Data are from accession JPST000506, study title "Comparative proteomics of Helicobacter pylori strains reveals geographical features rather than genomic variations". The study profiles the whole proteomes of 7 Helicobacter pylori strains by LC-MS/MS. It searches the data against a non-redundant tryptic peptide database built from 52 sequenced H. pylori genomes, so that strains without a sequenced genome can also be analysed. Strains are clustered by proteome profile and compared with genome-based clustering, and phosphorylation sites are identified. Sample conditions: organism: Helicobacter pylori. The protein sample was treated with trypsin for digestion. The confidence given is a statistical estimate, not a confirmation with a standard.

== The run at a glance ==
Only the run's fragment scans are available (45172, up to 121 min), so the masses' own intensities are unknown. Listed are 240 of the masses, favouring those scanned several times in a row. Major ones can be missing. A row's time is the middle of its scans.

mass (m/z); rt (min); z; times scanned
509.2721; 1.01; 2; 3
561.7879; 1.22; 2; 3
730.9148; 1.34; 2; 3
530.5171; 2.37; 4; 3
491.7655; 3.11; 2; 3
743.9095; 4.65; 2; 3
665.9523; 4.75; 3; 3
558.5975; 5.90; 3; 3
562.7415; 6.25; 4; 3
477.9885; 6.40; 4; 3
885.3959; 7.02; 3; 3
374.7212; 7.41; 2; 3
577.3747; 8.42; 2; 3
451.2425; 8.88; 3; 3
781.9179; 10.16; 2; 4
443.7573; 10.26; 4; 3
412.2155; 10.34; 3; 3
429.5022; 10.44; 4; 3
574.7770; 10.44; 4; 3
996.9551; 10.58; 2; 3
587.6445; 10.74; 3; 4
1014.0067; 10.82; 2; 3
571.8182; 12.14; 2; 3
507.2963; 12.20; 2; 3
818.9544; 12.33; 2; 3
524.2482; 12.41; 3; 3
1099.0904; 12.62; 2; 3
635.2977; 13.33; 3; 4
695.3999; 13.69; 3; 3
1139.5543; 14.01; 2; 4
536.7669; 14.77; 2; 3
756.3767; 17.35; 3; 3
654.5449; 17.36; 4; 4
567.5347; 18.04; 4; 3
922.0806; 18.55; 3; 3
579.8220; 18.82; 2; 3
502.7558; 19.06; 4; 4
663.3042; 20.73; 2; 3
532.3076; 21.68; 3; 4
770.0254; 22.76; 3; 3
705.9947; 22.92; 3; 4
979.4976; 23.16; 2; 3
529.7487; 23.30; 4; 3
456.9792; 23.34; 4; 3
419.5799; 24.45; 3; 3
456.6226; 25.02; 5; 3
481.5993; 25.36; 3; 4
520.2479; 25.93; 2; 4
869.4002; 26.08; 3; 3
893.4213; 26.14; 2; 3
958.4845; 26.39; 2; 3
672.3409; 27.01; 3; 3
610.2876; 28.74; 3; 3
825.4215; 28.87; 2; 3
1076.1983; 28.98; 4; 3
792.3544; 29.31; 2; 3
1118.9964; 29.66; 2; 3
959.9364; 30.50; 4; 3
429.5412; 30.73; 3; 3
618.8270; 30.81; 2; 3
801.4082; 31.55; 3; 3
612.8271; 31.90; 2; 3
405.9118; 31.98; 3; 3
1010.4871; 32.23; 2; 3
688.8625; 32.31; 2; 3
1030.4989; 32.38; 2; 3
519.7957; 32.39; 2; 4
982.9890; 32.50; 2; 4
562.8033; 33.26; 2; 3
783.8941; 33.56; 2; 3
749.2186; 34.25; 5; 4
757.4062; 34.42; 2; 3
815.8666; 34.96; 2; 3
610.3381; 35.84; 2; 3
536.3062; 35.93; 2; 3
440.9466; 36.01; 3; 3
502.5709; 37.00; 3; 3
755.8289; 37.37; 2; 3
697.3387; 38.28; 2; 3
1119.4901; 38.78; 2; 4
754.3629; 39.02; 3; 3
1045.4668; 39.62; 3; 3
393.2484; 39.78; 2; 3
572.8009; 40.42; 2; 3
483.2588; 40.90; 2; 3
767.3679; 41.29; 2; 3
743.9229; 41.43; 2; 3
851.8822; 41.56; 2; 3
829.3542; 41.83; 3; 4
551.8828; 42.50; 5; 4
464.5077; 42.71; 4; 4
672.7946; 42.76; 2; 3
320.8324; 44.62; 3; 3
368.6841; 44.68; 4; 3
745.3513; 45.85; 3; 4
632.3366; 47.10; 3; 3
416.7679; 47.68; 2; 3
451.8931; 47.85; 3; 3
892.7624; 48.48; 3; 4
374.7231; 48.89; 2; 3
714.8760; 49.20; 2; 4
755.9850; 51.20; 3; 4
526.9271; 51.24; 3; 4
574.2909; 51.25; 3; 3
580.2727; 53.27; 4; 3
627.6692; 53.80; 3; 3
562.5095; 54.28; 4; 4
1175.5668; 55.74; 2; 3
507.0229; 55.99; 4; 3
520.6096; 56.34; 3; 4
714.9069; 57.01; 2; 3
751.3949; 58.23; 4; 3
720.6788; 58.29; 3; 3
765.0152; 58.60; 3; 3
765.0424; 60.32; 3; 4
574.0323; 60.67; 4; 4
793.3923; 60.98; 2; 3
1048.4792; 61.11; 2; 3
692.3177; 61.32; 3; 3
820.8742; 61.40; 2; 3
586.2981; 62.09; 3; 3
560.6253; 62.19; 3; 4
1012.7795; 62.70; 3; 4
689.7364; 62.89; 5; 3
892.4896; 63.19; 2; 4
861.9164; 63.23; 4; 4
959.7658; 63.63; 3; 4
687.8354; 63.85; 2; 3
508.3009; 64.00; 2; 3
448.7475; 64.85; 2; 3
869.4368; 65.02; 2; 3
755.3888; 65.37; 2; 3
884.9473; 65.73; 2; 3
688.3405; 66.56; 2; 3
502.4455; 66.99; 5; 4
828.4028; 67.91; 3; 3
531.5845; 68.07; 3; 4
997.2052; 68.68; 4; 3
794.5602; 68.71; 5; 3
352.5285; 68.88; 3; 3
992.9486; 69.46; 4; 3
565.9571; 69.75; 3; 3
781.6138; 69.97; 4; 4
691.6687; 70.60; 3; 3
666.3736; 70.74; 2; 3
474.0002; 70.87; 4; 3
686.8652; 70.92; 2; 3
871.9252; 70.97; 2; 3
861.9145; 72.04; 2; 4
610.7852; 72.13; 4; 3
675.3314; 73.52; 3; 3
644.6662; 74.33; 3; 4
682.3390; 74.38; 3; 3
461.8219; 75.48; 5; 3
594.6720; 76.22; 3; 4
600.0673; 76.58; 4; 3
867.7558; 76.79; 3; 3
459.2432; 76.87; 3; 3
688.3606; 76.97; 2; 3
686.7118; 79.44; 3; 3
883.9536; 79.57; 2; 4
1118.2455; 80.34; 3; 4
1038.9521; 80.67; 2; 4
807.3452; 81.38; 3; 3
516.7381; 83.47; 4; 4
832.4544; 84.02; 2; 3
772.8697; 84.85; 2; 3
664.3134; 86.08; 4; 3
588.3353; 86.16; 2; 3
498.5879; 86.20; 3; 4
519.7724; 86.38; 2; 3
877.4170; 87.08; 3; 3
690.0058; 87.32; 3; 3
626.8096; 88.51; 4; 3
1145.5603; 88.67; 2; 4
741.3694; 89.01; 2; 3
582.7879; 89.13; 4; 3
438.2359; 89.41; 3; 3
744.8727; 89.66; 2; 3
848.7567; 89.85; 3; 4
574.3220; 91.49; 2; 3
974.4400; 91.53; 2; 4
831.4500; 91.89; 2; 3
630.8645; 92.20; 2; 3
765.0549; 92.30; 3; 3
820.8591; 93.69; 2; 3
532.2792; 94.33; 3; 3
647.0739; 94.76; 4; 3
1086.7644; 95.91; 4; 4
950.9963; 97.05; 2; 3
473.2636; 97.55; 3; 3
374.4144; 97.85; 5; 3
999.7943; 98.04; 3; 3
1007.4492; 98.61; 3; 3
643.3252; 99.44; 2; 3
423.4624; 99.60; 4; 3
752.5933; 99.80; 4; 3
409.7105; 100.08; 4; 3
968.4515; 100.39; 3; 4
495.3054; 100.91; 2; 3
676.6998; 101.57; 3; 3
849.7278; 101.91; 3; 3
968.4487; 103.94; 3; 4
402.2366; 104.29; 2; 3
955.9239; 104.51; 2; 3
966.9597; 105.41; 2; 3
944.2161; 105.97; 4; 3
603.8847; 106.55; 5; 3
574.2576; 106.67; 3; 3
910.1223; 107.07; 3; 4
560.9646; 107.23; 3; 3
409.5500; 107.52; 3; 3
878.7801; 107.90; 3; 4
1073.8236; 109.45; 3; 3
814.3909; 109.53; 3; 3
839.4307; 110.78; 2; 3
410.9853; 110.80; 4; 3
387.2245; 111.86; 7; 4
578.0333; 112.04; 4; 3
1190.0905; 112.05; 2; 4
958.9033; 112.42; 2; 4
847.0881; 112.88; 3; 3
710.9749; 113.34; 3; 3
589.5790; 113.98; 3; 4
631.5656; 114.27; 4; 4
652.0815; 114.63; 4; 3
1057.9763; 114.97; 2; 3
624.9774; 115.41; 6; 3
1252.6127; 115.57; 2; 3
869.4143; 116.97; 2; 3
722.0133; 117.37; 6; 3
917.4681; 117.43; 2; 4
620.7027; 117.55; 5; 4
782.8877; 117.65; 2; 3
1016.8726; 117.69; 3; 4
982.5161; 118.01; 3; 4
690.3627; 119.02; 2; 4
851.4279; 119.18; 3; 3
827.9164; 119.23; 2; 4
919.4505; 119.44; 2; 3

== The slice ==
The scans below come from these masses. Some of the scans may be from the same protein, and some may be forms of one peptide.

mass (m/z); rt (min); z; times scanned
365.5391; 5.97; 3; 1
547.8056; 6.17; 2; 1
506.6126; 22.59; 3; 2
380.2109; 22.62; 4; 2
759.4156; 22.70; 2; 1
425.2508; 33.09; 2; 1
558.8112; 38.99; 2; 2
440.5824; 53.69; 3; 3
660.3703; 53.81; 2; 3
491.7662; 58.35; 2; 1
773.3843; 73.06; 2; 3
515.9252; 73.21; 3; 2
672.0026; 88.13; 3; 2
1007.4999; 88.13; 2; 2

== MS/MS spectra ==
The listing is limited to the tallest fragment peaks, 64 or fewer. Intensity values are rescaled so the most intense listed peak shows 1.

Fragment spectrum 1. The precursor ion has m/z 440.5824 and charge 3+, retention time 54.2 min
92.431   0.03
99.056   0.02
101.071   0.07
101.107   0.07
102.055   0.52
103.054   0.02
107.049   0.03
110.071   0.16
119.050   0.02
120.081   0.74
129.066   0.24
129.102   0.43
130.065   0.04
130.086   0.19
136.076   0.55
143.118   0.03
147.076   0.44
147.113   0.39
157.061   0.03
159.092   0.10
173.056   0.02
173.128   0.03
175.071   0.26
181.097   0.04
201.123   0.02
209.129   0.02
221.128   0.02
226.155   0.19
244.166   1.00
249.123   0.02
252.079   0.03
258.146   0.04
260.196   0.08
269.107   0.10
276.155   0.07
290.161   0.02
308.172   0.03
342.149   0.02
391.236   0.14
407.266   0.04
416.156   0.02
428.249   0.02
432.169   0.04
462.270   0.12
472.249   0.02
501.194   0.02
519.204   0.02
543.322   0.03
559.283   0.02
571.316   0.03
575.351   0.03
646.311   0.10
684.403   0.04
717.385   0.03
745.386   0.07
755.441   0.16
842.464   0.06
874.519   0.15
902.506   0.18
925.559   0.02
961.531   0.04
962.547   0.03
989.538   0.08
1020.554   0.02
ID: SSSIRDVIAFPK
Match confidence: almost certain
Source protein: Aspartate--tRNA(Asp/Asn) ligase (aspS, A0AAE7P6W5)
Peaks accounted for:
147.11 → y1
244.17 → y2
391.24 → y3
462.27 → y4
575.35 → y5
175.07 → b2
646.31 → b6
745.39 → b7
129.10 → y1-18
130.09 → y1-17
226.16 → y2-18
157.06 → b2-18
147.08 → a2
717.39 → a7
173.13 → internal-SI-28
201.12 → internal-SI
472.25 → internal-SIRD
101.11 → imm(K)
120.08 → imm(F)

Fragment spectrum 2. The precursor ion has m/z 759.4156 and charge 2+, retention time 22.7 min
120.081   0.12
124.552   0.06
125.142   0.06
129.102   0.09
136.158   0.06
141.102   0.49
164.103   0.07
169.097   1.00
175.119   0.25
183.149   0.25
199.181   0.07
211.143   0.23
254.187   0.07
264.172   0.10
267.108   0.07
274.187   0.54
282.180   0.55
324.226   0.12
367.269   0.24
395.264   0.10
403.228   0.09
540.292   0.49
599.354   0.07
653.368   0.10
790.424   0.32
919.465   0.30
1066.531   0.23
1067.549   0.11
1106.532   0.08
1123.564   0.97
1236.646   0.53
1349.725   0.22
ID: APILGFEHIHEVR
Match confidence: almost certain
Source protein: a variant or close relative of Flagellar assembly factor FliW 1 (fliW1, O25769)
Peaks accounted for:
175.12 → y1
274.19 → y2
403.23 → y3
540.29 → y4
653.37 → y5
790.42 → y6
919.47 → y7
1066.53 → y8
1123.56 → y9
1236.65 → y10
1349.73 → y11
169.10 → b2
282.18 → b3
395.26 → b4
599.35 → b6
1106.53 → y9-17
264.17 → b3-18
141.10 → a2
254.19 → a3
367.27 → a4
183.15 → internal-PI-28
211.14 → internal-PI
267.11 → internal-EH
324.23 → internal-PIL
120.08 → imm(F)

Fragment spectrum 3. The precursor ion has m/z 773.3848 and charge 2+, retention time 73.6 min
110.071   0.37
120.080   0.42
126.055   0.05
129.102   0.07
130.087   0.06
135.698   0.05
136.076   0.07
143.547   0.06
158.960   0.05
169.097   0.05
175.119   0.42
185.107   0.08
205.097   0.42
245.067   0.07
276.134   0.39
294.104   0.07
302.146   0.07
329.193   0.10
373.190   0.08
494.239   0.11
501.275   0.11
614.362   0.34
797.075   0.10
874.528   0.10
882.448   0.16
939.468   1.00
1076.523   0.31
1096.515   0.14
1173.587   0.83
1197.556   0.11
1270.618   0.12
ID: FGAPPHGGFAIGFDR
Match confidence: almost certain
Source protein: Aspartate--tRNA(Asp/Asn) ligase (aspS, A0AAE7P6W5)
Peaks accounted for:
175.12 → y1
494.24 → y4
882.45 → y8
939.47 → y9
1076.52 → y10
1173.59 → y11
1270.62 → y12
205.10 → b2
276.13 → b3
373.19 → b4
169.10 → internal-AP
110.07 → imm(H)
120.08 → imm(F)

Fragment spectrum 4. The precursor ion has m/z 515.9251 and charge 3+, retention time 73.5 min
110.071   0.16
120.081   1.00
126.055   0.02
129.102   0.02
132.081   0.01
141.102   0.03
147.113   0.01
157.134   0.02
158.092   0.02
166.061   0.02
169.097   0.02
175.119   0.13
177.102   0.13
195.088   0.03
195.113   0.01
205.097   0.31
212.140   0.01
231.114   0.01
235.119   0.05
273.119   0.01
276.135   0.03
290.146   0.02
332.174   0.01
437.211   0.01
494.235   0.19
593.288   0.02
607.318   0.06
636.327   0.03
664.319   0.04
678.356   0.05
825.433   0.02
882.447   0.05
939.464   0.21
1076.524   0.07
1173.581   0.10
Same neutral mass as scan 3, in a different charge state and at about the same time. The peaks in common include that scan's b2, b3, y1, y4, y8, y10 and y11.
ID: FGAPPHGGFAIGFDR
Match confidence: almost certain
Source protein: Aspartate--tRNA(Asp/Asn) ligase (aspS, A0AAE7P6W5)
Peaks accounted for:
175.12 → y1
290.15 → y2
437.21 → y3
494.24 → y4
607.32 → y5
678.36 → y6
825.43 → y7
882.45 → y8
1076.52 → y10
1173.58 → y11
205.10 → b2
276.14 → b3
664.32 → b7
158.09 → y1-17
273.12 → y2-17
177.10 → a2
636.33 → a7
141.10 → internal-AP-28
169.10 → internal-AP
195.09 → internal-HG
195.11 → internal-PP
235.12 → internal-PH
332.17 → internal-PPH
110.07 → imm(H)
120.08 → imm(F)

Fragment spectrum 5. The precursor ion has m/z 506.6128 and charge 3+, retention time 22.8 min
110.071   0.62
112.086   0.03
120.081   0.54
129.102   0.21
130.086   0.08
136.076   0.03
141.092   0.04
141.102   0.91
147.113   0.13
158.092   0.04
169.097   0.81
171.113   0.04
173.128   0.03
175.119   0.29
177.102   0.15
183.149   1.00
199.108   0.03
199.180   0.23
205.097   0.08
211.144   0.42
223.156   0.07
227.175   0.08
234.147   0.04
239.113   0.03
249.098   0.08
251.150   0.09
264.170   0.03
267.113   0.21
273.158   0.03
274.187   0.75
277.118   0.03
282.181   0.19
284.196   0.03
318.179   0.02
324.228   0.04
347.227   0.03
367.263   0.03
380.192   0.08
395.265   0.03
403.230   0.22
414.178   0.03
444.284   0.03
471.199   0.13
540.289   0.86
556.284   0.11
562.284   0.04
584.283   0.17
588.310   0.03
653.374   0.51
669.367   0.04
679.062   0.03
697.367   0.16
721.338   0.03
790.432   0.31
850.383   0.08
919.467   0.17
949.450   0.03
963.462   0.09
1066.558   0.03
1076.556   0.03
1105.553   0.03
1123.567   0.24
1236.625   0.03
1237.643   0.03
The same neutral mass as scan 2, in a different charge state and at about the same time. Recurring here: scan 2's y1, y2, y3, y4, y5, y6, y7 and y9.
ID: APILGFEHIHEVR
Match confidence: almost certain
Source protein: a variant or close relative of Flagellar assembly factor FliW 1 (fliW1, O25769)
Peaks accounted for:
175.12 → y1
274.19 → y2
403.23 → y3
540.29 → y4
653.37 → y5
790.43 → y6
919.47 → y7
1123.57 → y9
562.28 → y9^2
169.10 → b2
282.18 → b3
395.27 → b4
158.09 → y1-17
1105.55 → y9-18
264.17 → b3-18
141.10 → a2
171.11 → internal-LG
177.10 → internal-GF-28
183.15 → internal-PI-28
199.18 → internal-IL-28
205.10 → internal-GF
211.14 → internal-PI
223.16 → internal-HI-28
227.18 → internal-IL
251.15 → internal-HI
277.12 → internal-FE
284.20 → internal-ILG
318.18 → internal-LGF
324.23 → internal-PIL
380.19 → internal-EHI
414.18 → internal-FEH
471.20 → internal-GFEH
110.07 → imm(H)
112.09 → imm(R-17)
120.08 → imm(F)

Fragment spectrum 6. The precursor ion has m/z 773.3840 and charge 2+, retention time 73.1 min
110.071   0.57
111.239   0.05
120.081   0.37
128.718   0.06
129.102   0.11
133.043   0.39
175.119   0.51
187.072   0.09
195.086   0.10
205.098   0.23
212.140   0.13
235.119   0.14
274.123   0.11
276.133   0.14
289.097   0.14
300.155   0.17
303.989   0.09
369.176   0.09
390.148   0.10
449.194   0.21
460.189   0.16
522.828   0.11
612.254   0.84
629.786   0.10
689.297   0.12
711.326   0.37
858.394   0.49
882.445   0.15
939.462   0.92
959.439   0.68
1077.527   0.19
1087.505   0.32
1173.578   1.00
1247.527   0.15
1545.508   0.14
Same neutral mass as scan 4, in a different charge state and at about the same time. Shared peaks include that scan's b2, b3, y1, y8 and y11.
ID: FGAPPHGGFAIGFDR
Match confidence: highly likely
Source protein: Aspartate--tRNA(Asp/Asn) ligase (aspS, A0AAE7P6W5)
Peaks accounted for:
175.12 → y1
882.45 → y8
1173.58 → y11
205.10 → b2
276.13 → b3
939.46 → b10
195.09 → internal-HG
235.12 → internal-PH
110.07 → imm(H)
120.08 → imm(F)

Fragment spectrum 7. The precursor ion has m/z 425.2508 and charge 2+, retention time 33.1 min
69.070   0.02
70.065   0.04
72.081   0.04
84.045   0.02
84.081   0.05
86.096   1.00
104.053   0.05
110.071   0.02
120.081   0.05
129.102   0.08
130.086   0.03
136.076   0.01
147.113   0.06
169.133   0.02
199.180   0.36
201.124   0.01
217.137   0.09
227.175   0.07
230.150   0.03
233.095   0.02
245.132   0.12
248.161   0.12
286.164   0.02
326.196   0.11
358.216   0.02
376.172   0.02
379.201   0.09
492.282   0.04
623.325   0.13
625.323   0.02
ID: LIMLMTK
Match confidence: almost certain
Source protein: Aspartate--tRNA(Asp/Asn) ligase (aspS, A0AAE7P6W5)
Peaks accounted for:
147.11 → y1
248.16 → y2
379.20 → y3
492.28 → y4
623.33 → y5
227.18 → b2
358.22 → b3
129.10 → y1-18
130.09 → y1-17
230.15 → y2-18
199.18 → a2
217.14 → internal-IM-28
233.10 → internal-MT
245.13 → internal-IM
376.17 → internal-MLM
84.08 → imm(K-17)
86.10 → imm(L/I)
104.05 → imm(M)

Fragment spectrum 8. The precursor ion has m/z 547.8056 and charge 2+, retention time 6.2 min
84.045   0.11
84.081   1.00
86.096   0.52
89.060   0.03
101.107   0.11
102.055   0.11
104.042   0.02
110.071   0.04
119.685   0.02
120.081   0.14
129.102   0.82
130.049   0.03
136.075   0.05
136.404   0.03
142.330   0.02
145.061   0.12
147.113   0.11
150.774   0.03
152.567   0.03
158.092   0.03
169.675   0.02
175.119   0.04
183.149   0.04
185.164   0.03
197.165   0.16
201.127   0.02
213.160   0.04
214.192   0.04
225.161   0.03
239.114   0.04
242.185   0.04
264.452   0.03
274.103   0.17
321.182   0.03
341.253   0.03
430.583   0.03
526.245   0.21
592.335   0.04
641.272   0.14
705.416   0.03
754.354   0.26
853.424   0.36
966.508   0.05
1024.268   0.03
ID: KIVLDYMGR
Match confidence: almost certain
Source protein: Aspartate--tRNA(Asp/Asn) ligase (aspS, A0AAE7P6W5)
Peaks accounted for:
175.12 → y1
526.25 → y4
641.27 → y5
754.35 → y6
853.42 → y7
966.51 → y8
242.19 → b2
341.25 → b3
158.09 → y1-17
225.16 → b2-17
101.11 → a1
214.19 → a2
84.08 → imm(K-17)
86.10 → imm(L/I)
136.08 → imm(Y)

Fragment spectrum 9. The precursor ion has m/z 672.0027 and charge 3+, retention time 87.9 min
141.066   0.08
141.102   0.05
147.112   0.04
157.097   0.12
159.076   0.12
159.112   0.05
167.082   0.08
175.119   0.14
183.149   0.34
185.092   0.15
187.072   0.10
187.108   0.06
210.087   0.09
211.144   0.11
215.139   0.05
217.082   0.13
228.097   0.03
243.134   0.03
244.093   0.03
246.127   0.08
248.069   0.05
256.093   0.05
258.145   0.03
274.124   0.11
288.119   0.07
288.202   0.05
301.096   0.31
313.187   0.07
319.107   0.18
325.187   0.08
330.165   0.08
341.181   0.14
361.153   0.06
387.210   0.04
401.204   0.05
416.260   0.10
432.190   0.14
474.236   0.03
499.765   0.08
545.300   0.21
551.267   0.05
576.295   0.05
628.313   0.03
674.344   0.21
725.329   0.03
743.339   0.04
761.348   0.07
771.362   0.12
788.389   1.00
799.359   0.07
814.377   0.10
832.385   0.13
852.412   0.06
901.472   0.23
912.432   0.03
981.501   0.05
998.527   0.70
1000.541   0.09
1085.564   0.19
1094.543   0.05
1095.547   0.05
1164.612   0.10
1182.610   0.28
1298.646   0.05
ID: ASC[Carbamidomethyl]LLTDAPSPINEEQLR
Match confidence: almost certain
Source protein: Aspartate--tRNA(Asp/Asn) ligase (aspS, A0AAE7P6W5)
Peaks accounted for:
175.12 → y1
288.20 → y2
416.26 → y3
545.30 → y4
674.34 → y5
788.39 → y6
901.47 → y7
998.53 → y8
499.77 → y8^2
1085.56 → y9
1182.61 → y10
159.08 → b2
319.11 → b3
432.19 → b4
761.35 → b7
832.39 → b8
771.36 → y6-17
981.50 → y8-17
141.07 → b2-18
301.10 → b3-18
628.31 → b6-18
743.34 → b7-18
814.38 → b8-18
157.10 → internal-PS-28
167.08 → internal-PS-18
183.15 → internal-PI-28
185.09 → internal-PS
187.07 → internal-DA
211.14 → internal-PI
215.14 → internal-LT
217.08 → internal-TD
244.09 → internal-NE
248.07 → internal-SC[Carbamidomethyl]
288.12 → internal-TDA
325.19 → internal-PIN
330.17 → internal-LTD
361.15 → internal-SC[Carbamidomethyl]L
401.20 → internal-LTDA
474.24 → internal-SC[Carbamidomethyl]LL

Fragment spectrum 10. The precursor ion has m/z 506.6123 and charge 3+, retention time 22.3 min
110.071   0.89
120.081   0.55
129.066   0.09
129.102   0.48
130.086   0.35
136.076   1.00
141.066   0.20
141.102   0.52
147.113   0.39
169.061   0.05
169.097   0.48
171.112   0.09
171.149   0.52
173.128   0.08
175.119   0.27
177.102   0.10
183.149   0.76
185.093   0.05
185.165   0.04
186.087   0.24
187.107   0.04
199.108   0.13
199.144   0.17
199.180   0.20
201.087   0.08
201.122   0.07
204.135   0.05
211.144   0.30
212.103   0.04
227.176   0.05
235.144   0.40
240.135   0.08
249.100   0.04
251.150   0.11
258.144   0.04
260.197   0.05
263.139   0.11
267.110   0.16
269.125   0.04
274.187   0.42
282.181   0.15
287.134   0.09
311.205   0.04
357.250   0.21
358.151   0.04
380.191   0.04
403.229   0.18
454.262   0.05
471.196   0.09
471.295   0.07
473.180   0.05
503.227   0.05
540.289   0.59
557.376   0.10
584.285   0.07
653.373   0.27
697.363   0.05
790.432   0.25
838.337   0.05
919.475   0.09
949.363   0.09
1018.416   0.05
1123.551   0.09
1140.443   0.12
Same precursor as scan 5. The peaks in common include scan 5's b3, y1, y2, y3, y4, y5, y6 and y7.
ID: APILGFEHIHEVR
Match confidence: almost certain
Source protein: a variant or close relative of Flagellar assembly factor FliW 1 (fliW1, O25769)
Peaks accounted for:
175.12 → y1
274.19 → y2
403.23 → y3
540.29 → y4
653.37 → y5
790.43 → y6
919.48 → y7
169.10 → b2
282.18 → b3
141.10 → a2
380.19 → internal-EHI
471.20 → internal-GFEH
110.07 → imm(H)
120.08 → imm(F)

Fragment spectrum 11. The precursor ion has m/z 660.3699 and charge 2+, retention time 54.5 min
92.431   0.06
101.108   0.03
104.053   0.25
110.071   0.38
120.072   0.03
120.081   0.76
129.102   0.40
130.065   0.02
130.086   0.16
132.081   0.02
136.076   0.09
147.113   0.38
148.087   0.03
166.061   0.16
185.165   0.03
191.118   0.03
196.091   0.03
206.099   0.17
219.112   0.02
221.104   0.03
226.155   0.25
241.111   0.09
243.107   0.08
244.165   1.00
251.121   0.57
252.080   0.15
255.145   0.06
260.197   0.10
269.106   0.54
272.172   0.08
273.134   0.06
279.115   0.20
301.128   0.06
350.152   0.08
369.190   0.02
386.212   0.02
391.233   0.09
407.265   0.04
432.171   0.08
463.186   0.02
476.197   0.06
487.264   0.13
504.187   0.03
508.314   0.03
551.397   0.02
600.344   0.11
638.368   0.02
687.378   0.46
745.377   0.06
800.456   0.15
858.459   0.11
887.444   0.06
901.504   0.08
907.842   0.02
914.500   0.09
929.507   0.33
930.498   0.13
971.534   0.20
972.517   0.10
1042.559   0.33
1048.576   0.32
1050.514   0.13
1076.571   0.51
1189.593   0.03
Same neutral mass as scan 1, in a different charge state and at about the same time. Shared peaks include scan 1's b7, y1, y2 and y3.
ID: SSSIRDVIAFPK
Match confidence: highly likely
Source protein: Aspartate--tRNA(Asp/Asn) ligase (aspS, A0AAE7P6W5)
Peaks accounted for:
147.11 → y1
244.17 → y2
391.23 → y3
745.38 → b7
858.46 → b8
929.51 → b9
1076.57 → b10
129.10 → y1-18
130.09 → y1-17
226.16 → y2-18
901.50 → a9
1048.58 → a10
101.11 → imm(K)
120.08 → imm(F)
Probably co-isolated: MFAGNLSLTNPR/2 at m/z 660.84, with y2 272.17, b2 279.12, b3 350.15, y3 386.21, y4 487.26, y5 600.34, y6 687.38, y7 800.46, y8 914.50, y10 1042.56

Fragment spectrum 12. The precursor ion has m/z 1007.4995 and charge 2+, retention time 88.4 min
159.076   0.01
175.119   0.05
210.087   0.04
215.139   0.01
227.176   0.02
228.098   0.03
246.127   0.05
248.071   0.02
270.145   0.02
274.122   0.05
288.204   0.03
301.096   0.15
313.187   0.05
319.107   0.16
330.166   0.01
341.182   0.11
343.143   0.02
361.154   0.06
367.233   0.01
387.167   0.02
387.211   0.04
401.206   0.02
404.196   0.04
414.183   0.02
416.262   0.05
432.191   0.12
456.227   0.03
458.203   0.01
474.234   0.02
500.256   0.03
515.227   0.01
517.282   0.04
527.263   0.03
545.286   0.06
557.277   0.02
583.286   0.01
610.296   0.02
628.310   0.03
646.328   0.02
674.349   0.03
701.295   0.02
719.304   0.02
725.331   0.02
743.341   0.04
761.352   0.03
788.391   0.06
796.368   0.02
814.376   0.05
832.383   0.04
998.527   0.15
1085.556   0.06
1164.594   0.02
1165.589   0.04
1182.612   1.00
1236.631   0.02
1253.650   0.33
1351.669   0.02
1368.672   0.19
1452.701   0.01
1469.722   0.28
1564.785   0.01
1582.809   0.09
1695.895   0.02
The same neutral mass as scan 9, at another charge. Recurring here: that scan's y1, y2, y3, y5, y6, y8, y9 and y10.
ID: ASC[Carbamidomethyl]LLTDAPSPINEEQLR
Match confidence: almost certain
Source protein: Aspartate--tRNA(Asp/Asn) ligase (aspS, A0AAE7P6W5)
Peaks accounted for:
175.12 → y1
288.20 → y2
416.26 → y3
674.35 → y5
788.39 → y6
998.53 → y8
1085.56 → y9
1182.61 → y10
1253.65 → y11
1368.67 → y12
1582.81 → y14
1695.90 → y15
159.08 → b2
319.11 → b3
432.19 → b4
646.33 → b6
761.35 → b7
832.38 → b8
1164.59 → y10-18
1165.59 → y10-17
1236.63 → y11-17
1452.70 → y13-17
1564.79 → y14-18
301.10 → b3-18
414.18 → b4-18
527.26 → b5-18
628.31 → b6-18
743.34 → b7-18
814.38 → b8-18
404.20 → a4
215.14 → internal-LT
227.18 → internal-LL
246.13 → internal-C[Carbamidomethyl]L-28
248.07 → internal-SC[Carbamidomethyl]
274.12 → internal-C[Carbamidomethyl]L
330.17 → internal-LTD
343.14 → internal-SC[Carbamidomethyl]L-18
361.15 → internal-SC[Carbamidomethyl]L
401.21 → internal-LTDA

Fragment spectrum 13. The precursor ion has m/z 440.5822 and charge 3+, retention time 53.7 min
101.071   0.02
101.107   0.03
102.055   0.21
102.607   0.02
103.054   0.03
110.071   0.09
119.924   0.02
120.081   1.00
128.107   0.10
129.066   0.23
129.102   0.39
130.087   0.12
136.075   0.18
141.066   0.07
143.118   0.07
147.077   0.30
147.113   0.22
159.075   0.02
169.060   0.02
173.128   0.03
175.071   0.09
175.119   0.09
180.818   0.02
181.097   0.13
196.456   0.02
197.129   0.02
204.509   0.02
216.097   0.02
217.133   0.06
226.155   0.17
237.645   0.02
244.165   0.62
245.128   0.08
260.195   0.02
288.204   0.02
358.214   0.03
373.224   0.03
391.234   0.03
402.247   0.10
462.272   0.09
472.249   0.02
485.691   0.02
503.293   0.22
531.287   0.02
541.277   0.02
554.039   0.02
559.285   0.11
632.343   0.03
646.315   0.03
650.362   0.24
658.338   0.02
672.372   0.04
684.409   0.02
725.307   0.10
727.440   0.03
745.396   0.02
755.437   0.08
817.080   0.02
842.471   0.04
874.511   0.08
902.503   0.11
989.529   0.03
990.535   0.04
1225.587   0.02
The same neutral mass as scan 11, in a different charge state. Shared peaks include scan 11's y1, y2 and y3.
ID: SSSIRDVIAFPK
Match confidence: almost certain
Source protein: Aspartate--tRNA(Asp/Asn) ligase (aspS, A0AAE7P6W5)
Peaks accounted for:
147.11 → y1
244.17 → y2
391.23 → y3
462.27 → y4
175.07 → b2
531.29 → b5
646.32 → b6
129.10 → y1-18
130.09 → y1-17
226.16 → y2-18
373.22 → y3-18
147.08 → a2
503.29 → a5
217.13 → internal-FP-28
245.13 → internal-FP
472.25 → internal-SIRD
101.11 → imm(K)
120.08 → imm(F)

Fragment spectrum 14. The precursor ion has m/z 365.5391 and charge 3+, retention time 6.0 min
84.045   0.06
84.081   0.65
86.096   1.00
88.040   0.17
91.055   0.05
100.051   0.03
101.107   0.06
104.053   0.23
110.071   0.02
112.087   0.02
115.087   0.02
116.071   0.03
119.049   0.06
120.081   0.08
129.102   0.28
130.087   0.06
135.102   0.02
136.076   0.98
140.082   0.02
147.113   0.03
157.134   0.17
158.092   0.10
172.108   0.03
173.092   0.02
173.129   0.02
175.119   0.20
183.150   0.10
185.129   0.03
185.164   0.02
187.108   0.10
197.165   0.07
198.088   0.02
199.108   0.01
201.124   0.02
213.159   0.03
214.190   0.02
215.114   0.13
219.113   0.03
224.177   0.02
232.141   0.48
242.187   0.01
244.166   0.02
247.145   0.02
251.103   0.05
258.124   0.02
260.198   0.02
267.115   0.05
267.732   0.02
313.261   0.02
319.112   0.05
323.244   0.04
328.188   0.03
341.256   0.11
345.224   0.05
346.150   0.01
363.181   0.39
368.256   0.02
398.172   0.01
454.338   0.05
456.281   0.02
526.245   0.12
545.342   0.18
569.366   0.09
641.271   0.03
The same neutral mass as scan 8, in a different charge state and at about the same time. Shared peaks include scan 8's b2, b3, y1, y4 and y5.
ID: KIVLDYMGR
Match confidence: almost certain
Source protein: Aspartate--tRNA(Asp/Asn) ligase (aspS, A0AAE7P6W5)
Peaks accounted for:
175.12 → y1
232.14 → y2
363.18 → y3
526.25 → y4
641.27 → y5
242.19 → b2
341.26 → b3
454.34 → b4
569.37 → b5
158.09 → y1-17
215.11 → y2-17
224.18 → b2-18
323.24 → b3-18
101.11 → a1
214.19 → a2
313.26 → a3
185.16 → internal-IV-28
213.16 → internal-IV
328.19 → internal-VLD
84.08 → imm(K-17)
86.10 → imm(L/I)
88.04 → imm(D)
104.05 → imm(M)
112.09 → imm(R-17)
136.08 → imm(Y)

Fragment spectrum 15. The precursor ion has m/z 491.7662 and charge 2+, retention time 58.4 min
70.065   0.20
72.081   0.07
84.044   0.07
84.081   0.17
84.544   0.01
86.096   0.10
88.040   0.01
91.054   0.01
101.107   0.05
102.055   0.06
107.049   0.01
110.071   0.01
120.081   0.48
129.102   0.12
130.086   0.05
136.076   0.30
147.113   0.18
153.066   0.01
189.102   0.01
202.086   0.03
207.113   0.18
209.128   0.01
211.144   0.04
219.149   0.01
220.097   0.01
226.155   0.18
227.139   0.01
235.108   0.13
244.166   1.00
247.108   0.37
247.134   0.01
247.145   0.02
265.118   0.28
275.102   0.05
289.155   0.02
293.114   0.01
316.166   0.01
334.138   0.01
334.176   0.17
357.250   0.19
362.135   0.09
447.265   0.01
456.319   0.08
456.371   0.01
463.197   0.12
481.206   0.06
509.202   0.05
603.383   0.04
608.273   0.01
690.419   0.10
ID: EYSFVIPK
Match confidence: almost certain
Source protein: Flagellar assembly factor FliW 1 (fliW1, O25769)
Peaks accounted for:
147.11 → y1
244.17 → y2
357.25 → y3
456.32 → y4
603.38 → y5
690.42 → y6
293.11 → b2
129.10 → y1-18
130.09 → y1-17
226.16 → y2-18
227.14 → y2-17
275.10 → b2-18
362.14 → b3-18
509.20 → b4-18
608.27 → b5-18
102.06 → a1
265.12 → a2
207.11 → internal-SF-28
211.14 → internal-IP
219.15 → internal-FV-28
235.11 → internal-SF
247.15 → internal-FV
316.17 → internal-SFV-18
334.18 → internal-SFV
70.07 → imm(P)
72.08 → imm(V)
84.04 → imm(E-18)
84.08 → imm(K-17)
86.10 → imm(L/I)
101.11 → imm(K)
120.08 → imm(F)
136.08 → imm(Y)

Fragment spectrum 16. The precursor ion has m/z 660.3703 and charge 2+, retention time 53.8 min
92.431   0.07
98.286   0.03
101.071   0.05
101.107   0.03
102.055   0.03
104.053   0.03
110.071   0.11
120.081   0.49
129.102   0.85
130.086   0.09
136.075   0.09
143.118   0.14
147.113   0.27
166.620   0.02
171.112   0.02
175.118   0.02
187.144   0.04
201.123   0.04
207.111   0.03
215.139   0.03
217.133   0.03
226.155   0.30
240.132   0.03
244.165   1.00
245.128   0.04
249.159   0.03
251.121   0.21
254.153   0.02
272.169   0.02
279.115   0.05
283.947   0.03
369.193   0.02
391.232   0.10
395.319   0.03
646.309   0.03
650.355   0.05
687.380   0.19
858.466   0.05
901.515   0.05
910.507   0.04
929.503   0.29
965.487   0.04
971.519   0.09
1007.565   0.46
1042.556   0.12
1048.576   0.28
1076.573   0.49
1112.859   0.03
Same neutral mass as scan 1, in a different charge state and at about the same time. Recurring here: scan 1's b6, y1, y2 and y3.
ID: SSSIRDVIAFPK
Match confidence: highly likely
Source protein: Aspartate--tRNA(Asp/Asn) ligase (aspS, A0AAE7P6W5)
Peaks accounted for:
147.11 → y1
244.17 → y2
391.23 → y3
646.31 → b6
858.47 → b8
929.50 → b9
1076.57 → b10
129.10 → y1-18
130.09 → y1-17
226.16 → y2-18
901.52 → a9
1048.58 → a10
201.12 → internal-SI
217.13 → internal-FP-28
245.13 → internal-FP
101.11 → imm(K)
120.08 → imm(F)

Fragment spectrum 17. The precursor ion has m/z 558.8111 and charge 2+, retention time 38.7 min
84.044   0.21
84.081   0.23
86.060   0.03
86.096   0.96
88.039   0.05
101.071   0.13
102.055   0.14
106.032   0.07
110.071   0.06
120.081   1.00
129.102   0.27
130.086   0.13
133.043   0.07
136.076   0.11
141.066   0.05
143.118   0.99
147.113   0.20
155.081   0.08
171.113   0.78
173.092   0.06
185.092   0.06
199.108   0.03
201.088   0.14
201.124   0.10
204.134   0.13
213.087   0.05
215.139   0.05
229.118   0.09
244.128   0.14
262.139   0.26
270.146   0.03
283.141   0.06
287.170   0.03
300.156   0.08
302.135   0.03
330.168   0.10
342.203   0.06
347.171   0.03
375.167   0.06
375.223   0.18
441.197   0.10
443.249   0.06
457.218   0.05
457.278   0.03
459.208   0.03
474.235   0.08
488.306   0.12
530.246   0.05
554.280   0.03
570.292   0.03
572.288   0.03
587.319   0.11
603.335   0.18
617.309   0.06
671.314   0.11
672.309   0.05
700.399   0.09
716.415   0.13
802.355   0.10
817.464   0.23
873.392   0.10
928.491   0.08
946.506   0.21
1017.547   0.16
ID: VAETLDLIDK
Match confidence: almost certain
Source protein: Aspartate--tRNA(Asp/Asn) ligase (aspS, A0AAE7P6W5)
Peaks accounted for:
147.11 → y1
262.14 → y2
375.22 → y3
488.31 → y4
603.34 → y5
716.42 → y6
817.46 → y7
946.51 → y8
1017.55 → y9
171.11 → b2
300.16 → b3
129.10 → y1-18
130.09 → y1-17
244.13 → y2-18
928.49 → y8-18
143.12 → a2
173.09 → internal-AE-28
201.09 → internal-AE
201.12 → internal-LD-28
215.14 → internal-TL
229.12 → internal-LD
302.14 → internal-AET
342.20 → internal-LDL
443.25 → internal-TLDL
459.21 → internal-ETLD
84.04 → imm(E-18)
84.08 → imm(K-17)
86.10 → imm(L/I)
88.04 → imm(D)
102.06 → imm(E)

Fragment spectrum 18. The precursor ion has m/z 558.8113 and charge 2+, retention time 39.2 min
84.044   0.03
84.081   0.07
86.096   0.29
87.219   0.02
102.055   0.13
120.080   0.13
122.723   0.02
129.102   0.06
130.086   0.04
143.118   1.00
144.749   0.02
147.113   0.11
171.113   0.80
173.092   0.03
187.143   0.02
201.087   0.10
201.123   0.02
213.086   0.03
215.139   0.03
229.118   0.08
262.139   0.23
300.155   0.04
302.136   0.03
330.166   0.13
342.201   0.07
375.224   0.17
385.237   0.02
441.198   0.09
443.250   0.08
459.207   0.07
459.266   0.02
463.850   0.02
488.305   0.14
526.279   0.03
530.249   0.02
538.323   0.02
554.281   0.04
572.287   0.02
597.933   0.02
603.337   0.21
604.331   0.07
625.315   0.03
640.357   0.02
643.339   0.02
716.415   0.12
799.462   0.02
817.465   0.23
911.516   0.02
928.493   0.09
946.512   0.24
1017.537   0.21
Same precursor as scan 17. The peaks in common include scan 17's y2, y3, y4, y5, y6, y7, y8 and y9.
ID: VAETLDLIDK
Match confidence: almost certain
Source protein: Aspartate--tRNA(Asp/Asn) ligase (aspS, A0AAE7P6W5)
Peaks accounted for:
147.11 → y1
262.14 → y2
375.22 → y3
488.31 → y4
603.34 → y5
716.42 → y6
817.47 → y7
946.51 → y8
1017.54 → y9
171.11 → b2
300.16 → b3
129.10 → y1-18
130.09 → y1-17
799.46 → y7-18
928.49 → y8-18
143.12 → a2
173.09 → internal-AE-28
187.14 → internal-TL-28
201.09 → internal-AE
201.12 → internal-LD-28
215.14 → internal-TL
229.12 → internal-LD
302.14 → internal-AET
330.17 → internal-TLD
342.20 → internal-LDL
443.25 → internal-TLDL
459.21 → internal-ETLD
84.04 → imm(E-18)
84.08 → imm(K-17)
86.10 → imm(L/I)
102.06 → imm(E)

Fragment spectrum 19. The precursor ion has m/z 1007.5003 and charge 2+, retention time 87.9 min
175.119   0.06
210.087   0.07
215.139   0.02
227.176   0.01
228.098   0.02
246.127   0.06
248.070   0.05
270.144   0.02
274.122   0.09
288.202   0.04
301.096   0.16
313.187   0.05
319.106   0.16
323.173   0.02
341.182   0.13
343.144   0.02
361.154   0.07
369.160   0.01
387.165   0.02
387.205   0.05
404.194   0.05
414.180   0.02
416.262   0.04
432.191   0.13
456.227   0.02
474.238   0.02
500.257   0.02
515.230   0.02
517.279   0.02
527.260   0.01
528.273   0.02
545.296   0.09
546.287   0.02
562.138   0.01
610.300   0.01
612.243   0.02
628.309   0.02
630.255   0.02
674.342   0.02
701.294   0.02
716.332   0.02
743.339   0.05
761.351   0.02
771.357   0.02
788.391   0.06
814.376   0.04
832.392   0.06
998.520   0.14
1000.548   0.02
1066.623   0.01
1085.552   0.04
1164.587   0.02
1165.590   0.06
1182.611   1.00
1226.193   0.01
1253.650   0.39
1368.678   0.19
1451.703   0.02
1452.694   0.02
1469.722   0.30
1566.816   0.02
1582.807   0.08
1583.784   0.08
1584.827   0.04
The same neutral mass as scan 9, in a different charge state and at about the same time. Recurring here: that scan's y2, y3, y4, y5, y6, y8, y9 and y10.
ID: ASC[Carbamidomethyl]LLTDAPSPINEEQLR
Match confidence: almost certain
Source protein: Aspartate--tRNA(Asp/Asn) ligase (aspS, A0AAE7P6W5)
Peaks accounted for:
175.12 → y1
288.20 → y2
416.26 → y3
545.30 → y4
674.34 → y5
788.39 → y6
998.52 → y8
1085.55 → y9
1182.61 → y10
1253.65 → y11
1368.68 → y12
1582.81 → y14
319.11 → b3
432.19 → b4
761.35 → b7
832.39 → b8
528.27 → y4-17
771.36 → y6-17
1164.59 → y10-18
1165.59 → y10-17
301.10 → b3-18
414.18 → b4-18
527.26 → b5-18
628.31 → b6-18
743.34 → b7-18
814.38 → b8-18
1451.70 → b14-18
404.19 → a4
215.14 → internal-LT
227.18 → internal-LL
246.13 → internal-C[Carbamidomethyl]L-28
248.07 → internal-SC[Carbamidomethyl]
274.12 → internal-C[Carbamidomethyl]L
343.14 → internal-SC[Carbamidomethyl]L-18
361.15 → internal-SC[Carbamidomethyl]L
387.21 → internal-C[Carbamidomethyl]LL
474.24 → internal-SC[Carbamidomethyl]LL
1452.69 → b14-18 13C

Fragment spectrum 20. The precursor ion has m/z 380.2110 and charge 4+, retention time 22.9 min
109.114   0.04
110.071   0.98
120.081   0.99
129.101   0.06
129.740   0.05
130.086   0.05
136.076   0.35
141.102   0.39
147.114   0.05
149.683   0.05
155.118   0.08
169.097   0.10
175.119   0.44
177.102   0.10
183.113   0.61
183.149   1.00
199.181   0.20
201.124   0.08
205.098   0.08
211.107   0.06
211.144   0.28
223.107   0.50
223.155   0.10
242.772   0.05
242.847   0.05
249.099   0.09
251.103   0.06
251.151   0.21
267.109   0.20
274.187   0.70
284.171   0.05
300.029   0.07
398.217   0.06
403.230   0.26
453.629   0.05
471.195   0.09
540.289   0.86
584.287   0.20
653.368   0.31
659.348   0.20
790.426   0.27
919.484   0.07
Same neutral mass as scan 10, in a different charge state. Shared peaks include that scan's b2, y1, y2, y3, y4, y5, y6 and y7.
ID: APILGFEHIHEVR
Match confidence: almost certain
Source protein: a variant or close relative of Flagellar assembly factor FliW 1 (fliW1, O25769)
Peaks accounted for:
175.12 → y1
274.19 → y2
403.23 → y3
540.29 → y4
653.37 → y5
790.43 → y6
919.48 → y7
169.10 → b2
141.10 → a2
177.10 → internal-GF-28
183.15 → internal-PI-28
205.10 → internal-GF
211.14 → internal-PI
223.16 → internal-HI-28
249.10 → internal-EH-18
251.15 → internal-HI
267.11 → internal-EH
471.20 → internal-GFEH
110.07 → imm(H)
120.08 → imm(F)

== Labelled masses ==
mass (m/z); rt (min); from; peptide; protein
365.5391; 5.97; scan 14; KIVLDYMGR; aspS
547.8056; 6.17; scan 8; KIVLDYMGR; aspS
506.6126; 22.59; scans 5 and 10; APILGFEHIHEVR; a variant or close relative of fliW1
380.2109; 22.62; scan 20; APILGFEHIHEVR; a variant or close relative of fliW1
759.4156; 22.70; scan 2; APILGFEHIHEVR; a variant or close relative of fliW1
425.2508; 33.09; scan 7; LIMLMTK; aspS
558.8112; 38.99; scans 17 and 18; VAETLDLIDK; aspS
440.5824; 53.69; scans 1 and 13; SSSIRDVIAFPK; aspS
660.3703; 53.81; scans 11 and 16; SSSIRDVIAFPK; aspS
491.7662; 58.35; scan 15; EYSFVIPK; fliW1
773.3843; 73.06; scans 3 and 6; FGAPPHGGFAIGFDR; aspS
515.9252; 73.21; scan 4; FGAPPHGGFAIGFDR; aspS
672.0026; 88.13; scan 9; ASC[Carbamidomethyl]LLTDAPSPINEEQLR; aspS
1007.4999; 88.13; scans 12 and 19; ASC[Carbamidomethyl]LLTDAPSPINEEQLR; aspS

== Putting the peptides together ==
- Scans 1, 3, 4, 6, 7, 8, 9, 11, 12, 13, 14, 16, 17, 18 and 19: 6 peptides of Aspartate--tRNA(Asp/Asn) ligase (aspS, A0AAE7P6W5). These scans cover residues 397-405, 410-419, 515-548 and 552-569 of its 577 residues.
- Scans 2, 5, 10, 15 and 20: 2 peptides of Flagellar assembly factor FliW 1 (fliW1, O25769) or of its close relatives.